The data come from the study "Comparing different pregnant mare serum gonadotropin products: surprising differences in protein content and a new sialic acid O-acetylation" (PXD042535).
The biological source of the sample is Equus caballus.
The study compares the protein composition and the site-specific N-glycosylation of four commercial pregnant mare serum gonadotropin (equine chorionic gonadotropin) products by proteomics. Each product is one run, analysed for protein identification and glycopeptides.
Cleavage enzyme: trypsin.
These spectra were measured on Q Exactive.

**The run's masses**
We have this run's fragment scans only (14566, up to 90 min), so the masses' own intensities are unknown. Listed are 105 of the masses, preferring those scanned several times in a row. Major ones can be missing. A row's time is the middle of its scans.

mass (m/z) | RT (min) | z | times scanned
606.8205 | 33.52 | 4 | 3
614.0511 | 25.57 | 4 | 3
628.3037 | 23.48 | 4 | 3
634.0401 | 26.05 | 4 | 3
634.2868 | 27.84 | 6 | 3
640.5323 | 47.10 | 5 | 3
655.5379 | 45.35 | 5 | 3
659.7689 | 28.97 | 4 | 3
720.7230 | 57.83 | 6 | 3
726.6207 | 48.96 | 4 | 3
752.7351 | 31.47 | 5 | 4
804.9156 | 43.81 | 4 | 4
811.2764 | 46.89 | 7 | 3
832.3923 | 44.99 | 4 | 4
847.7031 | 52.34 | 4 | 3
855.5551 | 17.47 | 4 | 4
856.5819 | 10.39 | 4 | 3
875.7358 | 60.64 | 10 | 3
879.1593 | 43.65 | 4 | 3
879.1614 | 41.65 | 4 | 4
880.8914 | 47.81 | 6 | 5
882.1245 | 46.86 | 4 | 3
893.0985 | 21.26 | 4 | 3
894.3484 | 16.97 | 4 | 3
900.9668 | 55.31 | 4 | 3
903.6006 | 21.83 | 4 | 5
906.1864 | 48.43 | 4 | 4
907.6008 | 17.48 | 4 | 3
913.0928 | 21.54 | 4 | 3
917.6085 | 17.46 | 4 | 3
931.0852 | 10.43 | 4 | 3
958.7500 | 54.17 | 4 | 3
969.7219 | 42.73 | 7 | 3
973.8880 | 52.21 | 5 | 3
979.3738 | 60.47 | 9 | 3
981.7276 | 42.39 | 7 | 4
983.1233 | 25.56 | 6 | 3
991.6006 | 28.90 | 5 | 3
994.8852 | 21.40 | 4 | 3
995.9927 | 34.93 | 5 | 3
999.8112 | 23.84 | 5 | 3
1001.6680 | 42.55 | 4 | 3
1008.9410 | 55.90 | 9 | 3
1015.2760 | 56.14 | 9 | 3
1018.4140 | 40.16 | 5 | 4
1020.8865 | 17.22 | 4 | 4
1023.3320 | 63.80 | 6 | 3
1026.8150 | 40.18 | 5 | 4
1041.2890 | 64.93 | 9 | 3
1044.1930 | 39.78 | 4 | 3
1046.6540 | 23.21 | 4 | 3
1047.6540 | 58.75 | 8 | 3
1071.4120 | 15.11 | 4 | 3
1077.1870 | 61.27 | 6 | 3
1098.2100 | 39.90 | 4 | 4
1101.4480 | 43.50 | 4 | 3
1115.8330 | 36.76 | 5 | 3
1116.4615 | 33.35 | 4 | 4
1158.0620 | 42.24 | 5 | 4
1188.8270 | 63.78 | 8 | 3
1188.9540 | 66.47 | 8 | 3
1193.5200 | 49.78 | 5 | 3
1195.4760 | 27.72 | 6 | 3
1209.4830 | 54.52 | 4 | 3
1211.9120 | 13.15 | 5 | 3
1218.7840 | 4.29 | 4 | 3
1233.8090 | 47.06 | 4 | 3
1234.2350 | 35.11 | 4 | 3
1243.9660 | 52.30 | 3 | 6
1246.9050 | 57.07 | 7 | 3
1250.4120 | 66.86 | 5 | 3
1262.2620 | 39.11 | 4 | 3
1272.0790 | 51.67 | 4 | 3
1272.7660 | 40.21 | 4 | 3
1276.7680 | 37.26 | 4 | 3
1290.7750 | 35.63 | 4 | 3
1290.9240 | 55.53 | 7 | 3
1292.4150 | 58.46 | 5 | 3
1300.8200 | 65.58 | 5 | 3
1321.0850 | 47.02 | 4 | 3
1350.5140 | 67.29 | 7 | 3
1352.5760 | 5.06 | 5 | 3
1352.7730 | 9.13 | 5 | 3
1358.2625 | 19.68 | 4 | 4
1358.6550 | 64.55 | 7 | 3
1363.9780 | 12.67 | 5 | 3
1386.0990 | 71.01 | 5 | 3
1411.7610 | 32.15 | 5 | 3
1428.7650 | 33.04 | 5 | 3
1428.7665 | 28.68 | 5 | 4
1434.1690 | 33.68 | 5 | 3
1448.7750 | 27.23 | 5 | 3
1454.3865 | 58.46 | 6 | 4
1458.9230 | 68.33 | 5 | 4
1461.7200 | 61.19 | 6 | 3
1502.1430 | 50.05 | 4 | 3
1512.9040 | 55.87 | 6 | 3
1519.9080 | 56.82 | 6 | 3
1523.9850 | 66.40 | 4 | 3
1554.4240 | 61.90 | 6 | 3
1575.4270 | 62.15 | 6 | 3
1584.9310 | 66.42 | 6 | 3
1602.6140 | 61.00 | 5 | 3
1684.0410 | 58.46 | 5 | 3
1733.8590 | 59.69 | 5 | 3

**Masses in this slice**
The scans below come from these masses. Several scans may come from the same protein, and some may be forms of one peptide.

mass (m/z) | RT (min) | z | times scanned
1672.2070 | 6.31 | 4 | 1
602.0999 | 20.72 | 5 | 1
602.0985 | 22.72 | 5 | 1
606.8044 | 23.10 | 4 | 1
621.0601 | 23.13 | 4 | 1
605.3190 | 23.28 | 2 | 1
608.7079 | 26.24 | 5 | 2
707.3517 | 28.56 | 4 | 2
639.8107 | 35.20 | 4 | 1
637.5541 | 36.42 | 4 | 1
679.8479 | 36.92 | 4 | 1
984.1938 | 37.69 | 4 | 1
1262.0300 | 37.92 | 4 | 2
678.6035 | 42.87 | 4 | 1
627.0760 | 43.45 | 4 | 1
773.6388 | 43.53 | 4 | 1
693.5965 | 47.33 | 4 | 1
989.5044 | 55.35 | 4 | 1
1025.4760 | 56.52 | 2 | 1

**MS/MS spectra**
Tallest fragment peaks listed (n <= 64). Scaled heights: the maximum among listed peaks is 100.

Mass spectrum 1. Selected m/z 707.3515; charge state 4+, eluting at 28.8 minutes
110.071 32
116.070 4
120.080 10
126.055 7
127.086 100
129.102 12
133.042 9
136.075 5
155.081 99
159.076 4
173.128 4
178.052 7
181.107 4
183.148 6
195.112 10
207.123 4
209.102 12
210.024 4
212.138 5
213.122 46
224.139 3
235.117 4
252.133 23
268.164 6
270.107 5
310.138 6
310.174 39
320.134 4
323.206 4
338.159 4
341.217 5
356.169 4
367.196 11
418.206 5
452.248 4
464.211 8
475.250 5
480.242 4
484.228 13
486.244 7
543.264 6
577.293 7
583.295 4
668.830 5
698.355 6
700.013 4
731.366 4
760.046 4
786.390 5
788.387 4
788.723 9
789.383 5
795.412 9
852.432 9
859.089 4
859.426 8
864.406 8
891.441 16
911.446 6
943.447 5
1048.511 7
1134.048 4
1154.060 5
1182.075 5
Top candidate: GPPPDGPLPLGPC(cam)PHGPPPHGPPPHGPPP
Estimated probability: 90%
Other contenders: -
Source protein: Histidine-rich glycoprotein (hrg, A0A915VF08)
Ions assigned: 116.070 y1, 213.122 y2, 310.174 y3, 367.196 y4, 698.355 y7, 795.412 y8, 852.432 y9, 786.390 y16++, 943.447 y19++, 1048.511 y21++, 859.089 y26+++, 891.441 y27+++, 668.830 y27++++, 155.081 b2, 252.133 b3, 464.211 b5, 731.366 b8, 195.112 y2-H2O, 127.086 a2, 224.139 a3, 207.123 internal-PH-CO, 235.117 internal-PH, 268.164 internal-GPL, 270.107 internal-PDG, 310.138 internal-PPD, 480.242 internal-PDGPL, 486.244 internal-PHGPP, 577.293 internal-PPDGPL, 583.295 internal-PHGPPP, 110.071 imm H, 133.042 imm C(cam), 859.426 y26+++ iso1

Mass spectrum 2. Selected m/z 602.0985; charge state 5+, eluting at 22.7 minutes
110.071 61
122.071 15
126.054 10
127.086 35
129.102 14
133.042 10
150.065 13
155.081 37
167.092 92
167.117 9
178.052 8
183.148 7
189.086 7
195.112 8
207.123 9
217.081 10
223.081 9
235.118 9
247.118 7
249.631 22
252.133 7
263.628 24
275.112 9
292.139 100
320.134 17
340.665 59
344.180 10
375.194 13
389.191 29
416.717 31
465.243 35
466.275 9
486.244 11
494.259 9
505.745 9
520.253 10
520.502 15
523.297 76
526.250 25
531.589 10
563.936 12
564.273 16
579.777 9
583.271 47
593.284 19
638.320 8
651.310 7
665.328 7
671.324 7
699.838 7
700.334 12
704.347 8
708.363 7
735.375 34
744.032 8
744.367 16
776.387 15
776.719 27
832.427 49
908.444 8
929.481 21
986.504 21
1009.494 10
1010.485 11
Top candidate: HPPH(cam)GPPPLGPC(cam)PHGPPPHGPPPDGPPPR
Estimated probability: 65%
Other contenders: H(cam)PPHGPPPLGPC(cam)PHGPPPHGPPPDGPPPR (5%); something else (30%)
The doubt is over which residue is modified.
Source protein: Histidine-rich glycoprotein (hrg, A0A915VF08), if the peptide is right
Ions assigned, taking the likeliest candidate: 466.275 y4, 523.297 y5, 638.320 y6, 735.375 y7, 832.427 y8, 416.717 y8++, 929.481 y9, 465.243 y9++, 986.504 y10, 375.194 y11+++, 1010.485 y20++, 744.032 y22+++, 776.387 y23+++, 235.118 b2, 526.250 b4, 263.628 b4++, 583.271 b5, 292.139 b5++, 340.665 b6++, 389.191 b7++, 494.259 b9++, 651.310 b12++, 699.838 b13++, 531.589 b15+++, 563.936 b16+++, 207.123 a2, 127.086 internal-GP-CO, 155.081 internal-GP, 167.117 internal-PP-CO, 195.112 internal-PP, 252.133 internal-GPP, 486.244 internal-PHGPP, 110.071 imm H, 133.042 imm C(cam), 564.273 b16+++ iso1, 700.334 b13++ iso1, 744.367 y22+++ iso1, 776.719 y23+++ iso1

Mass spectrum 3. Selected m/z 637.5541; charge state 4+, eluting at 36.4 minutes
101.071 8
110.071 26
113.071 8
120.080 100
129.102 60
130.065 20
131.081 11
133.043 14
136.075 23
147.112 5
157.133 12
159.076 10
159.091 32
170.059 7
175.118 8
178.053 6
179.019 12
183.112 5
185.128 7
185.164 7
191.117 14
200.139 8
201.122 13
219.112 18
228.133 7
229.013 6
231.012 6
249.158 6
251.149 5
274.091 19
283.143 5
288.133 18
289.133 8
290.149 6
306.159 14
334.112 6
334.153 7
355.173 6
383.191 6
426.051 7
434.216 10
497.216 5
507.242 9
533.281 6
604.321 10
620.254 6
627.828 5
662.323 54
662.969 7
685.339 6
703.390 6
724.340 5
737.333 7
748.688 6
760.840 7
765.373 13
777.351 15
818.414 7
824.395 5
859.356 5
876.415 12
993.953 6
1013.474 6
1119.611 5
Top candidate: GTFAALSELHC(triox)DKLHVDPENFR
Estimated probability: 90%
Other contenders: -
Source protein: Hemoglobin subunit beta (HBB, P02062) (or a close relative)
Ions assigned: 175.118 y1, 283.143 y4++, 662.323 y5, 777.351 y6, 876.415 y7, 1013.474 y8, 507.242 y8++, 627.828 y10++, 685.339 y11++, 760.840 y12++, 993.953 y16++, 662.969 y16+++, 724.340 y18+++, 159.076 b2, 288.133 b3-H2O, 131.081 a2, 290.149 internal-FAA, 110.071 imm H, 120.080 imm F

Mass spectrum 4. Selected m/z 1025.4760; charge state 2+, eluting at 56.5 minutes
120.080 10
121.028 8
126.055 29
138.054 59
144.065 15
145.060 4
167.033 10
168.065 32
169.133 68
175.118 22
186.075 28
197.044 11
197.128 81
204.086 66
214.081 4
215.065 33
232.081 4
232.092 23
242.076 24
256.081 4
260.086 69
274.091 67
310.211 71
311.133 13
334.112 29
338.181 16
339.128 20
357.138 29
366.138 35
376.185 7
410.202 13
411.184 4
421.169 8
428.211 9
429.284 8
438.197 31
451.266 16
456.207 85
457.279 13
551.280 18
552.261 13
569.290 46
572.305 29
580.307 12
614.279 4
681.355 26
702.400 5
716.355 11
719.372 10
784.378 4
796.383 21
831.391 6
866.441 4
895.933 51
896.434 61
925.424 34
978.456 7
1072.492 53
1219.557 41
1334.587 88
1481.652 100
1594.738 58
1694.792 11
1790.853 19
Top candidate: D(cam)SPVLFDFFEDTELYR
Estimated probability: 40%
Other contenders: (cam)-DSPVLFDFFEDTELYR (30%); something else (30%)
The doubt is over which residue is modified.
Source protein: Histidine-rich glycoprotein (hrg, A0A915VF08), if the peptide is right
Ions assigned, taking the likeliest candidate: 175.118 y1, 338.181 y2, 451.266 y3, 580.307 y4, 681.355 y5, 796.383 y6, 925.424 y7, 1072.492 y8, 1219.557 y9, 1334.587 y10, 1481.652 y11, 1594.738 y12, 1790.853 y14, 895.933 y14++, 260.086 b2, 357.138 b3, 456.207 b4, 569.290 b5, 716.355 b6, 831.391 b7, 978.456 b8, 242.076 b2-H2O, 339.128 b3-H2O, 438.197 b4-H2O, 551.280 b5-H2O, 145.060 a1, 232.092 a2, 428.211 a4, 169.133 internal-PV-CO, 197.128 internal-PV, 310.211 internal-PVL, 376.185 internal-LFD, 457.279 internal-PVLF, 572.305 internal-PVLFD, 719.372 internal-PVLFDF, 120.080 imm F, 896.434 y14++ iso1

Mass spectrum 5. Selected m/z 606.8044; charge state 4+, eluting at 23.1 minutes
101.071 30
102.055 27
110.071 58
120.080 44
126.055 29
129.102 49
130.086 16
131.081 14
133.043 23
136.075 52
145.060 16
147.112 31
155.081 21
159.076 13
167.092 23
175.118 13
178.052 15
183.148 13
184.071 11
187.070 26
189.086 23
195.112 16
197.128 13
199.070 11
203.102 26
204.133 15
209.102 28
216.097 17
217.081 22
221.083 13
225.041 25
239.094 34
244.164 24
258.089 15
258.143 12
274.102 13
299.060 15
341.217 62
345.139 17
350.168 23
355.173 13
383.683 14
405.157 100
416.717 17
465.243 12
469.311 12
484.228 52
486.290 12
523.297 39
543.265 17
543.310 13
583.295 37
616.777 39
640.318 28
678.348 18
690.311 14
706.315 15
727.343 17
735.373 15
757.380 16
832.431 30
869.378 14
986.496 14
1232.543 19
Top candidate: PPPLGPC(cam)PHGPPPHGPPPDGPPPR
Estimated probability: 90%
Other contenders: -
Source protein: Histidine-rich glycoprotein (hrg, A0A915VF08)
Ions assigned: 175.118 y1, 523.297 y5, 735.373 y7, 832.431 y8, 416.717 y8++, 465.243 y9++, 986.496 y10, 195.112 b2, 110.071 imm H, 133.043 imm C(cam)

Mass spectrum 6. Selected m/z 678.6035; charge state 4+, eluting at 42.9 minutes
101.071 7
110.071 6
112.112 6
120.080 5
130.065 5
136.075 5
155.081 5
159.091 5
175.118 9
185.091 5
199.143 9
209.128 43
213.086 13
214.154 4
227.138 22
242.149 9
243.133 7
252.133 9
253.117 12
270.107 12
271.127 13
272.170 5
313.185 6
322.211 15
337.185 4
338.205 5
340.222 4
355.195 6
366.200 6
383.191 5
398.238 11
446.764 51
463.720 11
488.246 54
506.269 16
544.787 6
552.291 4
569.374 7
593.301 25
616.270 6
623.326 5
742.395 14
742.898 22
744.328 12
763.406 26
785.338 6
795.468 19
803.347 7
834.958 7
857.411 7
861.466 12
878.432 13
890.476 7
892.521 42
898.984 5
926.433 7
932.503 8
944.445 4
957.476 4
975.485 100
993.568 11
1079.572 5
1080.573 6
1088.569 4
Top candidate: QLSC(cam)GWAIQALPGLHFAPGQGPIHR
Estimated probability: 90%
Other contenders: -
Source protein: T-cell differentiation antigen CD6 (CD6, A0A9L0RGZ9)
Ions assigned: 175.118 y1, 861.466 y8, 932.503 y9, 1079.572 y10, 742.395 y14++, 242.149 b2, 803.347 b7, 785.338 b7-H2O, 101.071 a1, 214.154 a2, 110.071 imm H, 120.080 imm F, 159.091 imm W, 742.898 y14++ iso1, 1080.573 y10 iso1

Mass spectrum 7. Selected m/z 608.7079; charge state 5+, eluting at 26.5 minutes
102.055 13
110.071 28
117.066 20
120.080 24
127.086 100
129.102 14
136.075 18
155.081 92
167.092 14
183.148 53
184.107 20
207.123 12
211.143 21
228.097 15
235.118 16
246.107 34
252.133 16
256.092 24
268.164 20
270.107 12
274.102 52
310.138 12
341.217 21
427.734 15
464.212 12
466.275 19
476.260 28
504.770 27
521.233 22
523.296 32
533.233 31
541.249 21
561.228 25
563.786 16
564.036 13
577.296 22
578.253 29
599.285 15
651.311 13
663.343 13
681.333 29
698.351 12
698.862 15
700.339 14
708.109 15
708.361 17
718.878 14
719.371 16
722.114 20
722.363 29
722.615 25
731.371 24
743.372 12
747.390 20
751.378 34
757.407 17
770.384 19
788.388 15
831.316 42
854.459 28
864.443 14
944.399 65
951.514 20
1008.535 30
Top candidate: GPPPD(cam)GPLPLGPC(cam)PHGPPPHGPPPHGPPPR
Estimated probability: 25%
Other contenders: GPPPDGPLPLGPC(cam)PHGPPPH(cam)GPPPHGPPPR (15%); (cam)-GPPPDGPLPLGPC(cam)PHGPPPHGPPPHGPPPR (10%); GPPPDGPLPLGPC(cam)PH(cam)GPPPHGPPPHGPPPR (5%); something else (45%)
The doubt is over which residue is modified.
Source protein: Histidine-rich glycoprotein (hrg, A0A915VF08), if the peptide is right
Ions assigned, taking the likeliest candidate: 466.275 y4, 523.296 y5, 757.407 y7, 854.459 y8, 427.734 y8++, 951.514 y9, 476.260 y9++, 1008.535 y10, 504.770 y10++, 718.878 y14++, 747.390 y15++, 864.443 y17++, 681.333 y20+++, 751.378 y22+++, 155.081 b2, 252.133 b3, 521.233 b5, 578.253 b6, 788.388 b8, 770.384 b8-H2O, 127.086 a2, 183.148 internal-PL-CO, 207.123 internal-PH-CO, 211.143 internal-PL, 235.118 internal-PH, 268.164 internal-GPL, 270.107 internal-PD(cam), 464.212 internal-PPPD(cam), 110.071 imm H

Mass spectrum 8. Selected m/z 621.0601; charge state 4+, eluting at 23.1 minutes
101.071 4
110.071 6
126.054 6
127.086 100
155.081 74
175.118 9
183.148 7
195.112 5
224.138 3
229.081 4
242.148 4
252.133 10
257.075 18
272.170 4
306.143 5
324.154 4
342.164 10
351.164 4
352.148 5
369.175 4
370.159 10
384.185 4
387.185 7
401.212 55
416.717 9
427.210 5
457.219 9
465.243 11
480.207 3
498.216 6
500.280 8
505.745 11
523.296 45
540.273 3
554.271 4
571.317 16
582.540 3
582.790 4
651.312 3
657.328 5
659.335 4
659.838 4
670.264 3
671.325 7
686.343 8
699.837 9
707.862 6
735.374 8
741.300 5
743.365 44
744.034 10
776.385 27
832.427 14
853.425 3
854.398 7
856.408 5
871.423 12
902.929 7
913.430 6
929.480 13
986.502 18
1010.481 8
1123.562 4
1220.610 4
Against scan 5, the neutral mass is about 57.02 Da heavier. Recurring here: that scan's y1, y5, y7, y8, y8++, y9++ and y10. Moved by the same mass: scan 5's b2 to 252.133 (b3 here).
Top candidate: GPPPLGPC(cam)PHGPPPHGPPPDGPPPR
Estimated probability: 99%
Other contenders: -
Source protein: Histidine-rich glycoprotein (hrg, A0A915VF08)
Ions assigned: 175.118 y1, 272.170 y2, 523.296 y5, 735.374 y7, 832.427 y8, 416.717 y8++, 929.480 y9, 465.243 y9++, 986.502 y10, 1123.562 y11, 1220.610 y12, 659.335 y13++, 707.862 y14++, 853.425 y17++, 744.034 y22+++, 582.540 y23++++, 155.081 b2, 252.133 b3, 1010.481 b10, 505.745 b10++, 127.086 a2, 224.138 a3, 195.112 internal-PP, 110.071 imm H, 582.790 y23++++ iso1, 659.838 y13++ iso1

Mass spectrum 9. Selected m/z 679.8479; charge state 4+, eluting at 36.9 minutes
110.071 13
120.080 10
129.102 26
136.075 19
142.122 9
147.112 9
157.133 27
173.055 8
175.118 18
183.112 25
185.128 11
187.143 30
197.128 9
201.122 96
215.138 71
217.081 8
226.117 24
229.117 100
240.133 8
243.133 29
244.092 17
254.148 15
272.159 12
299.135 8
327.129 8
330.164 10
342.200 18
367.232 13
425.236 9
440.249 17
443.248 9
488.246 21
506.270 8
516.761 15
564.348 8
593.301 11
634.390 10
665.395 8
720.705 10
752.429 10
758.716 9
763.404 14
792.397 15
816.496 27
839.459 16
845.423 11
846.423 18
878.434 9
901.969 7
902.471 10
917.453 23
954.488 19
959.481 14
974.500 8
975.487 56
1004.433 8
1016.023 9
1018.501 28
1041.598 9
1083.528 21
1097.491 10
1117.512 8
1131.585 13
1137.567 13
Top candidate: LDLTN(deam)GALDIHNVQKEDSSTYLLR
Estimated probability: 90%
Other contenders: -
Source protein: CD48 molecule (A0A9L0TCZ0)
Ions assigned: 175.118 y1, 564.348 y4, 665.395 y5, 752.429 y6, 839.459 y7, 954.488 y8, 1083.528 y9, 845.423 y14++, 901.969 y15++, 959.481 y16++, 1016.023 y17++, 1137.567 y20++, 758.716 y20+++, 792.397 y21+++, 229.117 b2, 342.200 b3, 443.248 b4, 425.236 b4-H2O, 201.122 a2, 244.092 internal-N(deam)GA, 330.164 internal-DLT, 110.071 imm H, 136.075 imm Y, 902.471 y15++ iso1

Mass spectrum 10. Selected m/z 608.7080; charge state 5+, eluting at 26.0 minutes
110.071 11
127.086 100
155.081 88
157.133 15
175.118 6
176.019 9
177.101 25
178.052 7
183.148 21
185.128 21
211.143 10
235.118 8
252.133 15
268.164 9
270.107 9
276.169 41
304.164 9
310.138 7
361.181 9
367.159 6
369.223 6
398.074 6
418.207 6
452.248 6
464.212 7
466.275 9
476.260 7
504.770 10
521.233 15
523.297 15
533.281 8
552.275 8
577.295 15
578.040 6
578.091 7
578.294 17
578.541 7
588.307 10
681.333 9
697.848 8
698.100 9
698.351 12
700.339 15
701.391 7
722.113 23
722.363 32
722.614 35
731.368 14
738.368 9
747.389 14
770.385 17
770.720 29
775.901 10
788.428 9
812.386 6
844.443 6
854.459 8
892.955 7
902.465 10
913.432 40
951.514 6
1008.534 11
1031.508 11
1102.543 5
Relative to scan 1, this peptide measures about 213.13 Da heavier. The peaks in common include scan 1's b2, b3, b5 and b8. Moved by the same mass, divided by the ion's charge: that scan's y3 to 523.297 (y5 here), y8 to 1008.534 (y10 here), y16++ to 892.955 (y17++ here).
Top candidate: GPPPDGPLPLGPC(cam)PHGPPPH(cam)GPPPHGPPPR
Estimated probability: 65%
Other contenders: GPPPDGPLPLGPC(cam)PH(cam)GPPPHGPPPHGPPPR (5%); something else (30%)
The doubt is over which residue is modified.
Source protein: Histidine-rich glycoprotein (hrg, A0A915VF08), if the peptide is right
Ions assigned, taking the likeliest candidate: 175.118 y1, 369.223 y3, 466.275 y4, 523.297 y5, 854.459 y8, 951.514 y9, 476.260 y9++, 1008.534 y10, 504.770 y10++, 747.389 y14++, 775.901 y15++, 892.955 y17++, 681.333 y19+++, 700.339 y20+++, 770.385 y22+++, 155.081 b2, 252.133 b3, 464.212 b5, 521.233 b6, 731.368 b8, 127.086 a2, 183.148 internal-PL-CO, 211.143 internal-PL, 235.118 internal-PH, 268.164 internal-GPL, 270.107 internal-PDG, 310.138 internal-PPD, 367.159 internal-PPDG, 577.295 internal-PPDGPL, 110.071 imm H, 770.720 y22+++ iso1

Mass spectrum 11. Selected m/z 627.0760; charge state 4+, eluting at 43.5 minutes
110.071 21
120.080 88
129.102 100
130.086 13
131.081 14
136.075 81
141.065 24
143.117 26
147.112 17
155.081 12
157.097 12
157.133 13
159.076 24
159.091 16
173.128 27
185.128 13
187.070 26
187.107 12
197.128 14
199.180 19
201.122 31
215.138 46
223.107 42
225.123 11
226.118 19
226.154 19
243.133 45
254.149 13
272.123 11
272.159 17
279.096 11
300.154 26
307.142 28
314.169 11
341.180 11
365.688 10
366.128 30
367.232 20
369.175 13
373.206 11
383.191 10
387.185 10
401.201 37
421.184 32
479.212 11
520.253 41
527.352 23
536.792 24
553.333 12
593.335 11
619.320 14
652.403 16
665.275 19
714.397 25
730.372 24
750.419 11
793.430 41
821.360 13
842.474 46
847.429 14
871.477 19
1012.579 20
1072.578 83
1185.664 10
Top candidate: ADLSYDVGVSALEIPKDIVVNC(cam)K
Estimated probability: 99%
Other contenders: -
Source protein: Histidine-rich glycoprotein (hrg, A0A915VF08)
Ions assigned: 147.112 y1, 307.142 y2, 421.184 y3, 520.253 y4, 619.320 y5, 847.429 y7, 1072.578 y9, 536.792 y9++, 1185.664 y10, 593.335 y10++, 714.397 y12++, 793.430 y14++, 871.477 y16++, 187.070 b2, 300.154 b3, 387.185 b4, 665.275 b6, 821.360 b8, 129.102 y1-H2O, 130.086 y1-NH3, 369.175 b4-H2O, 159.076 a2, 272.159 a3, 272.123 internal-DVG, 314.169 internal-ALE, 341.180 internal-PKD, 366.128 internal-SYD, 401.201 internal-SALE, 479.212 internal-DLSY, 553.333 internal-PKDIV, 652.403 internal-PKDIVV, 136.075 imm Y

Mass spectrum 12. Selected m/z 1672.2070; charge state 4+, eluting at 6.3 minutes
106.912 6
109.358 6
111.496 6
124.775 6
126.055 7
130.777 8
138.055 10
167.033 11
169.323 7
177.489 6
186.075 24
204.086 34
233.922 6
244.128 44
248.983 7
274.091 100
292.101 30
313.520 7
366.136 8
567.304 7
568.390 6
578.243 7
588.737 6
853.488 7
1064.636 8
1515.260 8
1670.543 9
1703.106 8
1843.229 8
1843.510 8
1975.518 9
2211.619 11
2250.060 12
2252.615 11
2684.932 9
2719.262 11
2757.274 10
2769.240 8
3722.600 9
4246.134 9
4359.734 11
Top candidate: no reliable match

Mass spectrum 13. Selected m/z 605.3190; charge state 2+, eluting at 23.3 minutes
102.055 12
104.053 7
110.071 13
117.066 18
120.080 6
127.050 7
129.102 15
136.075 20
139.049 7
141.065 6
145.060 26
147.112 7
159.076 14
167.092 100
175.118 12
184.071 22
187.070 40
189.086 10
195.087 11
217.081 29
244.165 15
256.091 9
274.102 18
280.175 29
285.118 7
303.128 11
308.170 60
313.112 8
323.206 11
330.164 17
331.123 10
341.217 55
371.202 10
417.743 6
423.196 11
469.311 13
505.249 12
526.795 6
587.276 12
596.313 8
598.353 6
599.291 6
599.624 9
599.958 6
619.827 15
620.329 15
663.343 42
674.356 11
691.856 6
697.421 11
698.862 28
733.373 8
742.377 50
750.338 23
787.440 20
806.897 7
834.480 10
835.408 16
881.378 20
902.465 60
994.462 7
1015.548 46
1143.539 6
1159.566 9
Top candidate: H(cam)LDLSGNQLR
Estimated probability: 80%
Other contenders: (cam)-HLDLSGNQLR (5%)
The doubt is over which residue is modified.
Source protein: Leucine rich alpha-2-glycoprotein 1 (LRG1, A0A9L0T558)
Ions assigned, taking the likeliest candidate: 175.118 y1, 674.356 y6, 787.440 y7, 902.465 y8, 1015.548 y9, 308.170 b2, 423.196 b3, 167.092 a1, 280.175 a2, 596.313 prec-H2O++, 110.071 imm H

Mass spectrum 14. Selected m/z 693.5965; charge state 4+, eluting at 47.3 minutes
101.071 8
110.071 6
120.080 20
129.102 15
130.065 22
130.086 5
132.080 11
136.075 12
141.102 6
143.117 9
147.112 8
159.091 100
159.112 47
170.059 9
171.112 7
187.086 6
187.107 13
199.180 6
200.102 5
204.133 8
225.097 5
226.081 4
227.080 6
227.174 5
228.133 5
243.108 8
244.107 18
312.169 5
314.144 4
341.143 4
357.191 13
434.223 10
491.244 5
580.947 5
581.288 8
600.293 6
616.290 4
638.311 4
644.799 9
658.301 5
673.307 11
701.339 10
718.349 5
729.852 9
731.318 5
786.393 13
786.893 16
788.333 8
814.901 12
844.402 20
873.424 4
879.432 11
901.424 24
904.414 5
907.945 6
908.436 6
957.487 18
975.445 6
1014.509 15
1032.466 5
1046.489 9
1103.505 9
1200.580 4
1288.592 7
Top candidate: SVDGKEDLIWGLLNQAQE(cam)HFGTEK
Estimated probability: 35%
Other contenders: SVDGKEDLIWGLLNQAQEHFGTE(cam)K (20%); SVDGKEDLIWGLLNQAQEH(cam)FGTEK (15%); something else (30%)
The doubt is over which residue is modified.
Source protein: Serotransferrin (TF, P27425), if the peptide is right
Ions assigned, taking the likeliest candidate: 147.112 y1, 434.223 y4, 581.288 y5, 718.349 y6, 904.414 y7, 1032.466 y8, 1103.505 y9, 673.307 y11++, 729.852 y12++, 786.393 y13++, 814.901 y14++, 907.945 y15++, 187.107 b2, 616.290 b6, 731.318 b7, 844.402 b8, 957.487 b9, 1200.580 b11, 129.102 y1-H2O, 130.086 y1-NH3, 341.143 b4-H2O, 159.112 a2, 143.117 internal-GL-CO, 171.112 internal-GL, 199.180 internal-LI-CO, 200.102 internal-QA, 227.174 internal-LI, 228.133 internal-LN, 243.108 internal-NQ, 244.107 internal-WG, 314.144 internal-NQA, 357.191 internal-IWG, 101.071 imm Q, 110.071 imm H, 120.080 imm F, 159.091 imm W, 786.893 y13++ iso1

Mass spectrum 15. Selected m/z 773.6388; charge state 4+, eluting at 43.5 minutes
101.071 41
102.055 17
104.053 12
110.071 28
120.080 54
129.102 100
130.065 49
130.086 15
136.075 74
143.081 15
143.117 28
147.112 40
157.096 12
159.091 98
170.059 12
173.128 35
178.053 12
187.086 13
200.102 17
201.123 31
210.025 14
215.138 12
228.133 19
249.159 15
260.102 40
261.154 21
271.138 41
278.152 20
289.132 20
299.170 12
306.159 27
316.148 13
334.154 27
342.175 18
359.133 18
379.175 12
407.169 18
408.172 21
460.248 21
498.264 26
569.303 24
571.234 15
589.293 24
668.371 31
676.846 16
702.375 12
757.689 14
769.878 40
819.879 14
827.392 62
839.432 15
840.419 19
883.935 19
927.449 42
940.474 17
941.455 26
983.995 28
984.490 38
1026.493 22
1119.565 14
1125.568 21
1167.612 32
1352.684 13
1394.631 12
Top candidate: AAQAGVAVGDWVLSIDGENAGGLTHIEAQNK
Estimated probability: 99%
Other contenders: -
Source protein: PDZ and LIM domain protein 7 (PDLIM7, A0A5F5PGQ0)
Ions assigned: 147.112 y1, 261.154 y2, 460.248 y4, 589.293 y5, 702.375 y6, 839.432 y7, 940.474 y8, 1167.612 y11, 1352.684 y13, 676.846 y13++, 769.878 y15++, 827.392 y16++, 883.935 y17++, 927.449 y18++, 983.995 y19++, 143.081 b2, 271.138 b3, 342.175 b4, 498.264 b6, 569.303 b7, 668.371 b8, 840.419 b10, 1026.493 b11, 1125.568 b12, 129.102 y1-H2O, 130.086 y1-NH3, 157.096 internal-GV, 173.128 internal-LS-CO, 200.102 internal-AQ, 201.123 internal-LS, 215.138 internal-LT, 228.133 internal-AGV, 299.170 internal-AGVA, 316.148 internal-SID, 359.133 internal-GDW, 101.071 imm Q, 102.055 imm E, 110.071 imm H, 159.091 imm W, 984.490 y19++ iso1

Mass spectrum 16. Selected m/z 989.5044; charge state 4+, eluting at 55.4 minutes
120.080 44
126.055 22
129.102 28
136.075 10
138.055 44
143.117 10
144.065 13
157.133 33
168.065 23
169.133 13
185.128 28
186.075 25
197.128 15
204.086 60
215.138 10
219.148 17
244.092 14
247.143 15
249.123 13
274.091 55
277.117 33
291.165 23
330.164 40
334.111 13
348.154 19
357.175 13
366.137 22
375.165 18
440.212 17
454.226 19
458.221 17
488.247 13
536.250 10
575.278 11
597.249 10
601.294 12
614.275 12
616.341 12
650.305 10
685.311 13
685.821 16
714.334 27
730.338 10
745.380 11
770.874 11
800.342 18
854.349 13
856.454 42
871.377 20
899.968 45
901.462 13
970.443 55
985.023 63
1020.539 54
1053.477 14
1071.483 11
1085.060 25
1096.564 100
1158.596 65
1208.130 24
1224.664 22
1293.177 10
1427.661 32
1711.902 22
Top candidate: AIADNEADAVTLDAGLVFEAGLSPYNLKPVVAEFYGSK
Estimated probability: 99%
Other contenders: -
Source protein: Serotransferrin (TF, P27425)
Ions assigned: 291.165 y3, 454.226 y4, 601.294 y5, 730.338 y6, 1096.564 y10, 1224.664 y11, 1711.902 y15, 856.454 y15++, 899.968 y16++, 985.023 y18++, 1020.539 y19++, 1085.060 y20++, 1158.596 y21++, 1208.130 y22++, 1293.177 y24++, 185.128 b2, 614.275 b6, 685.311 b7, 800.342 b8, 871.377 b9, 970.443 b10, 1071.483 b11, 1427.661 b15, 129.102 y1-H2O, 597.249 b6-NH3, 854.349 b9-NH3, 1053.477 b11-H2O, 157.133 a2, 169.133 internal-PV-CO, 197.128 internal-PV, 215.138 internal-TL, 219.148 internal-VF-CO, 244.092 internal-NE, 247.143 internal-VF, 249.123 internal-FE-CO, 277.117 internal-FE, 330.164 internal-TLD, 348.154 internal-FEA, 357.175 internal-ADAV, 375.165 internal-PYN, 488.247 internal-PYNL, 616.341 internal-PYNLK, 120.080 imm F, 136.075 imm Y

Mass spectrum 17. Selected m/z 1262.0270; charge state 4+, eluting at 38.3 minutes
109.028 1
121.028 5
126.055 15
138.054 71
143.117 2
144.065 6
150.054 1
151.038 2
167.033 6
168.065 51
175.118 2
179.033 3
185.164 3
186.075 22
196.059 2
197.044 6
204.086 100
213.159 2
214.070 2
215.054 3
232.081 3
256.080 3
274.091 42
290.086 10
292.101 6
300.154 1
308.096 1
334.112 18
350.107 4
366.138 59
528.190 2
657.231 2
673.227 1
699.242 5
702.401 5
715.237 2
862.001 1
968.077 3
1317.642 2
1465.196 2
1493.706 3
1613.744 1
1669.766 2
Top candidate: unidentified

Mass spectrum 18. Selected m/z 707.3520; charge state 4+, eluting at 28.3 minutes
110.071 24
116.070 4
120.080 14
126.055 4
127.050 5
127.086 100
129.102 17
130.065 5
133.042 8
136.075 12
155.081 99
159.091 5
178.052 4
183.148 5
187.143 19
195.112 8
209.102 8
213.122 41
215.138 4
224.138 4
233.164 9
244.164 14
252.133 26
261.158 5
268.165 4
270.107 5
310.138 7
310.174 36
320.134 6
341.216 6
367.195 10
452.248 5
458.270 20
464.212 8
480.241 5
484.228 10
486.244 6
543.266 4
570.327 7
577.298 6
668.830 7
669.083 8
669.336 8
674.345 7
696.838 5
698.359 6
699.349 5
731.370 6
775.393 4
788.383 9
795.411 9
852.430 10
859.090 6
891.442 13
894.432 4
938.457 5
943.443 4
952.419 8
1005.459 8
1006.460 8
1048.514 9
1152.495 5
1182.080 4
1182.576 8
The same precursor as scan 1. Shared peaks include scan 1's y7, y8, y9, y19++, y21++, y26+++, y27+++ and y27++++.
Top candidate: GPPPDGPLPLGPC(cam)PHGPPPHGPPPHGPPP
Estimated probability: 90%
Other contenders: -
Source protein: Histidine-rich glycoprotein (hrg, A0A915VF08)
Ions assigned: 116.070 y1, 213.122 y2, 310.174 y3, 367.195 y4, 698.359 y7, 795.411 y8, 852.430 y9, 669.336 y14++, 943.443 y19++, 1048.514 y21++, 699.349 y21+++, 859.090 y26+++, 891.442 y27+++, 668.830 y27++++, 155.081 b2, 252.133 b3, 464.212 b5, 731.370 b8, 195.112 y2-H2O, 127.086 a2, 224.138 a3, 268.165 internal-GPL, 270.107 internal-PDG, 310.138 internal-PPD, 480.241 internal-PDGPL, 486.244 internal-PHGPP, 577.298 internal-PPDGPL, 110.071 imm H, 133.042 imm C(cam), 669.083 y27++++ iso1

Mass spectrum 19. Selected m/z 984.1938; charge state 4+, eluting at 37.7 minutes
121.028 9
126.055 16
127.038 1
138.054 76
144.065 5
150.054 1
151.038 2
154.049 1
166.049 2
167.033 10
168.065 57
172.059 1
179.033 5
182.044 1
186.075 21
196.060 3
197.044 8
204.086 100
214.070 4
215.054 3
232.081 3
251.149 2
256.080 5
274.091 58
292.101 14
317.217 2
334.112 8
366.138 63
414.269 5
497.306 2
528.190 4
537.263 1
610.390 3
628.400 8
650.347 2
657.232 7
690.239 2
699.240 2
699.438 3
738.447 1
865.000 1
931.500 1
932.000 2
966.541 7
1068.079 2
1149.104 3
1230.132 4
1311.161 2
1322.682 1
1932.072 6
Top candidate: LHN(HexNAc4Hex5NeuAc2)LSAELLQPVPGLK
Estimated probability: 90%
Other contenders: -
Source protein: Leucine rich alpha-2-glycoprotein 1 (LRG1, A0A9L0T558)
Ions assigned: 317.217 y3, 414.269 y4, 610.390 y6, 738.447 y7, 251.149 b2, 138.054 ox HexNAc fragment, 144.065 ox HexNAc fragment, 168.065 ox HexNAc-2H2O, 186.075 ox HexNAc-H2O, 204.086 ox HexNAc, 274.091 ox NeuAc-H2O, 292.101 ox NeuAc, 366.138 ox HexHexNAc, 528.190 ox Hex2HexNAc, 657.232 ox HexHexNAcNeuAc, 865.000 Y0++, 966.541 Y1++, 1068.079 Y2++, 1149.104 Y3++, 1230.132 Y4++, 1311.161 Y5++, 1932.072 Y1

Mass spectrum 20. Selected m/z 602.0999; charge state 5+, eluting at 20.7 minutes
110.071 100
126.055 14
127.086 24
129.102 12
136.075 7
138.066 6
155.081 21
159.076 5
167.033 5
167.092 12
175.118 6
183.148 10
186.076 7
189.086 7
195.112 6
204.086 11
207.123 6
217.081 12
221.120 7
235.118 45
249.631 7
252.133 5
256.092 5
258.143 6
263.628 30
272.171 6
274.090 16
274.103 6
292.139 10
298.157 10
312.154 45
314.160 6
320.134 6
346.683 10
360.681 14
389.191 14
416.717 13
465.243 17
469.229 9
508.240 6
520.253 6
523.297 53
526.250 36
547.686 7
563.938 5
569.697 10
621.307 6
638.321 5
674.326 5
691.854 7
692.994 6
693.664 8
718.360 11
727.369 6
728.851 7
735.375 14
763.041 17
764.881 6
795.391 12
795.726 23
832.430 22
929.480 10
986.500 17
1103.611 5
Relative to scan 8, this peptide measures about 525.25 Da heavier. Recurring here: scan 8's y2, y5, y7, y8, y8++, y9, y9++ and y10.
Top candidate: HPPHGPPPLGPC(cam)PHGPPPH(cam)GPPPDGPPPR
Estimated probability: 60%
Other contenders: HPPHGPPPLGPC(cam)PH(cam)GPPPHGPPPDGPPPR (5%); something else (35%)
The doubt is over which residue is modified.
Source protein: Histidine-rich glycoprotein (hrg, A0A915VF08), if the peptide is right
Ions assigned, taking the likeliest candidate: 175.118 y1, 272.171 y2, 523.297 y5, 638.321 y6, 735.375 y7, 832.430 y8, 416.717 y8++, 929.480 y9, 465.243 y9++, 986.500 y10, 764.881 y15++, 692.994 y20+++, 763.041 y22+++, 795.391 y23+++, 235.118 b2, 469.229 b4, 526.250 b5, 263.628 b5++, 312.154 b6++, 360.681 b7++, 674.326 b19+++, 727.369 y14-H2O++, 314.160 b3-H2O, 508.240 b5-H2O, 207.123 a2, 127.086 internal-GP-CO, 155.081 internal-GP, 195.112 internal-PP, 252.133 internal-GPP, 292.139 internal-PH(cam), 389.191 internal-PPH(cam), 110.071 imm H, 795.726 y23+++ iso1

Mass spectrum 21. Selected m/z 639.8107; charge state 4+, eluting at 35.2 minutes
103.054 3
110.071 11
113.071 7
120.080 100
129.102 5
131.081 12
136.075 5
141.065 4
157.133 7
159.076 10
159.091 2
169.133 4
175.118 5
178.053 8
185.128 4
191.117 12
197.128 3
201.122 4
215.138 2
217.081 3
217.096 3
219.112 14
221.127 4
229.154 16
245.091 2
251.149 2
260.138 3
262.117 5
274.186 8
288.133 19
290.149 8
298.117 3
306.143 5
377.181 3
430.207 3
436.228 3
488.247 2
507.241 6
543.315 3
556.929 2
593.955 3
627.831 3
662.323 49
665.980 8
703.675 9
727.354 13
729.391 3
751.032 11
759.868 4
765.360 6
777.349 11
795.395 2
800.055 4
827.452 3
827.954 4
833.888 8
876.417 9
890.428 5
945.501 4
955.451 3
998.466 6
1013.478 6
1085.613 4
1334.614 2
Against scan 3, this peptide measures about 9.03 Da heavier. Shared peaks include scan 3's b2, y1, y5, y6, y7, y8, y8++ and y10++. Moved by the same mass, divided by the ion's charge: scan 3's y12++ to 765.360, y16++ to 998.466, y16+++ to 665.980, y18+++ to 727.354.
Top candidate: GTFAALSELHC(cam)DKLHVDPENFR
Estimated probability: 99%
Other contenders: -
Source protein: Hemoglobin subunit beta (HBB, P02062) (or a close relative)
Ions assigned: 175.118 y1, 436.228 y3, 662.323 y5, 777.349 y6, 876.417 y7, 1013.478 y8, 507.241 y8++, 627.831 y10++, 765.360 y12++, 833.888 y13++, 998.466 y16++, 665.980 y16+++, 703.675 y17+++, 727.354 y18+++, 751.032 y19+++, 800.055 y20+++, 159.076 b2, 306.143 b3, 377.181 b4, 141.065 b2-H2O, 288.133 b3-H2O, 430.207 b5-H2O, 131.081 a2, 157.133 internal-AL-CO, 185.128 internal-AL, 191.117 internal-FA-CO, 201.122 internal-LS, 217.081 internal-SE, 219.112 internal-FA, 251.149 internal-LH, 262.117 internal-NF, 290.149 internal-FAA, 110.071 imm H, 120.080 imm F

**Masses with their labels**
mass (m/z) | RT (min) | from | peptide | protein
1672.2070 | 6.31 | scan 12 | unknown | -
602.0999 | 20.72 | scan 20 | HPPHGPPPLGPC(cam)PHGPPPH(cam)GPPPDGPPPR (uncertain) | hrg, if the peptide is right
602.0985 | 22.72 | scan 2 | HPPH(cam)GPPPLGPC(cam)PHGPPPHGPPPDGPPPR (uncertain) | hrg, if the peptide is right
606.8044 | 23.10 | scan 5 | PPPLGPC(cam)PHGPPPHGPPPDGPPPR | hrg
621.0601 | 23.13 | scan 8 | GPPPLGPC(cam)PHGPPPHGPPPDGPPPR | hrg
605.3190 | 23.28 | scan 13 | H(cam)LDLSGNQLR (site uncertain) | LRG1
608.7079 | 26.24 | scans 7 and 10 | GPPPDGPLPLGPC(cam)PHGPPPH(cam)GPPPHGPPPR (uncertain) | hrg, if the peptide is right
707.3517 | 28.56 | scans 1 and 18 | GPPPDGPLPLGPC(cam)PHGPPPHGPPPHGPPP | hrg
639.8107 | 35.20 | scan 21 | GTFAALSELHC(cam)DKLHVDPENFR | HBB (or a close relative)
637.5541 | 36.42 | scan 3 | GTFAALSELHC(triox)DKLHVDPENFR | HBB (or a close relative)
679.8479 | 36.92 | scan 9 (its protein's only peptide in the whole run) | LDLTN(deam)GALDIHNVQKEDSSTYLLR | CD48 molecule (A0A9L0TCZ0) (rests on one peptide)
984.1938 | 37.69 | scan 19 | LHN(HexNAc4Hex5NeuAc2)LSAELLQPVPGLK | LRG1
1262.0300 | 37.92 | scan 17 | unknown | -
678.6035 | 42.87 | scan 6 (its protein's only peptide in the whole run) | QLSC(cam)GWAIQALPGLHFAPGQGPIHR | CD6 (rests on one peptide)
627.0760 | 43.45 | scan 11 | ADLSYDVGVSALEIPKDIVVNC(cam)K | hrg
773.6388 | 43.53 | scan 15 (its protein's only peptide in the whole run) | AAQAGVAVGDWVLSIDGENAGGLTHIEAQNK | PDLIM7 (rests on one peptide)
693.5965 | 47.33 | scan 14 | SVDGKEDLIWGLLNQAQE(cam)HFGTEK (only a guess) | TF, if the peptide is right
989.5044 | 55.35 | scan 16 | AIADNEADAVTLDAGLVFEAGLSPYNLKPVVAEFYGSK | TF
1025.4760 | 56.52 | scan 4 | D(cam)SPVLFDFFEDTELYR (only a guess) | hrg, if the peptide is right

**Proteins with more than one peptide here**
- Scans 1, 5, 8, 11 and 18: 4 peptides of Histidine-rich glycoprotein (hrg, A0A915VF08). These scans cover residues 223-245 and 299-352 of its 509 residues. Scans 2, 4, 7, 10 and 20 may belong here too.
- Scans 13 and 19: 2 peptides of Leucine rich alpha-2-glycoprotein 1 (LRG1, A0A9L0T558). These scans cover residues 199-214 and 263-272 of its 442 residues.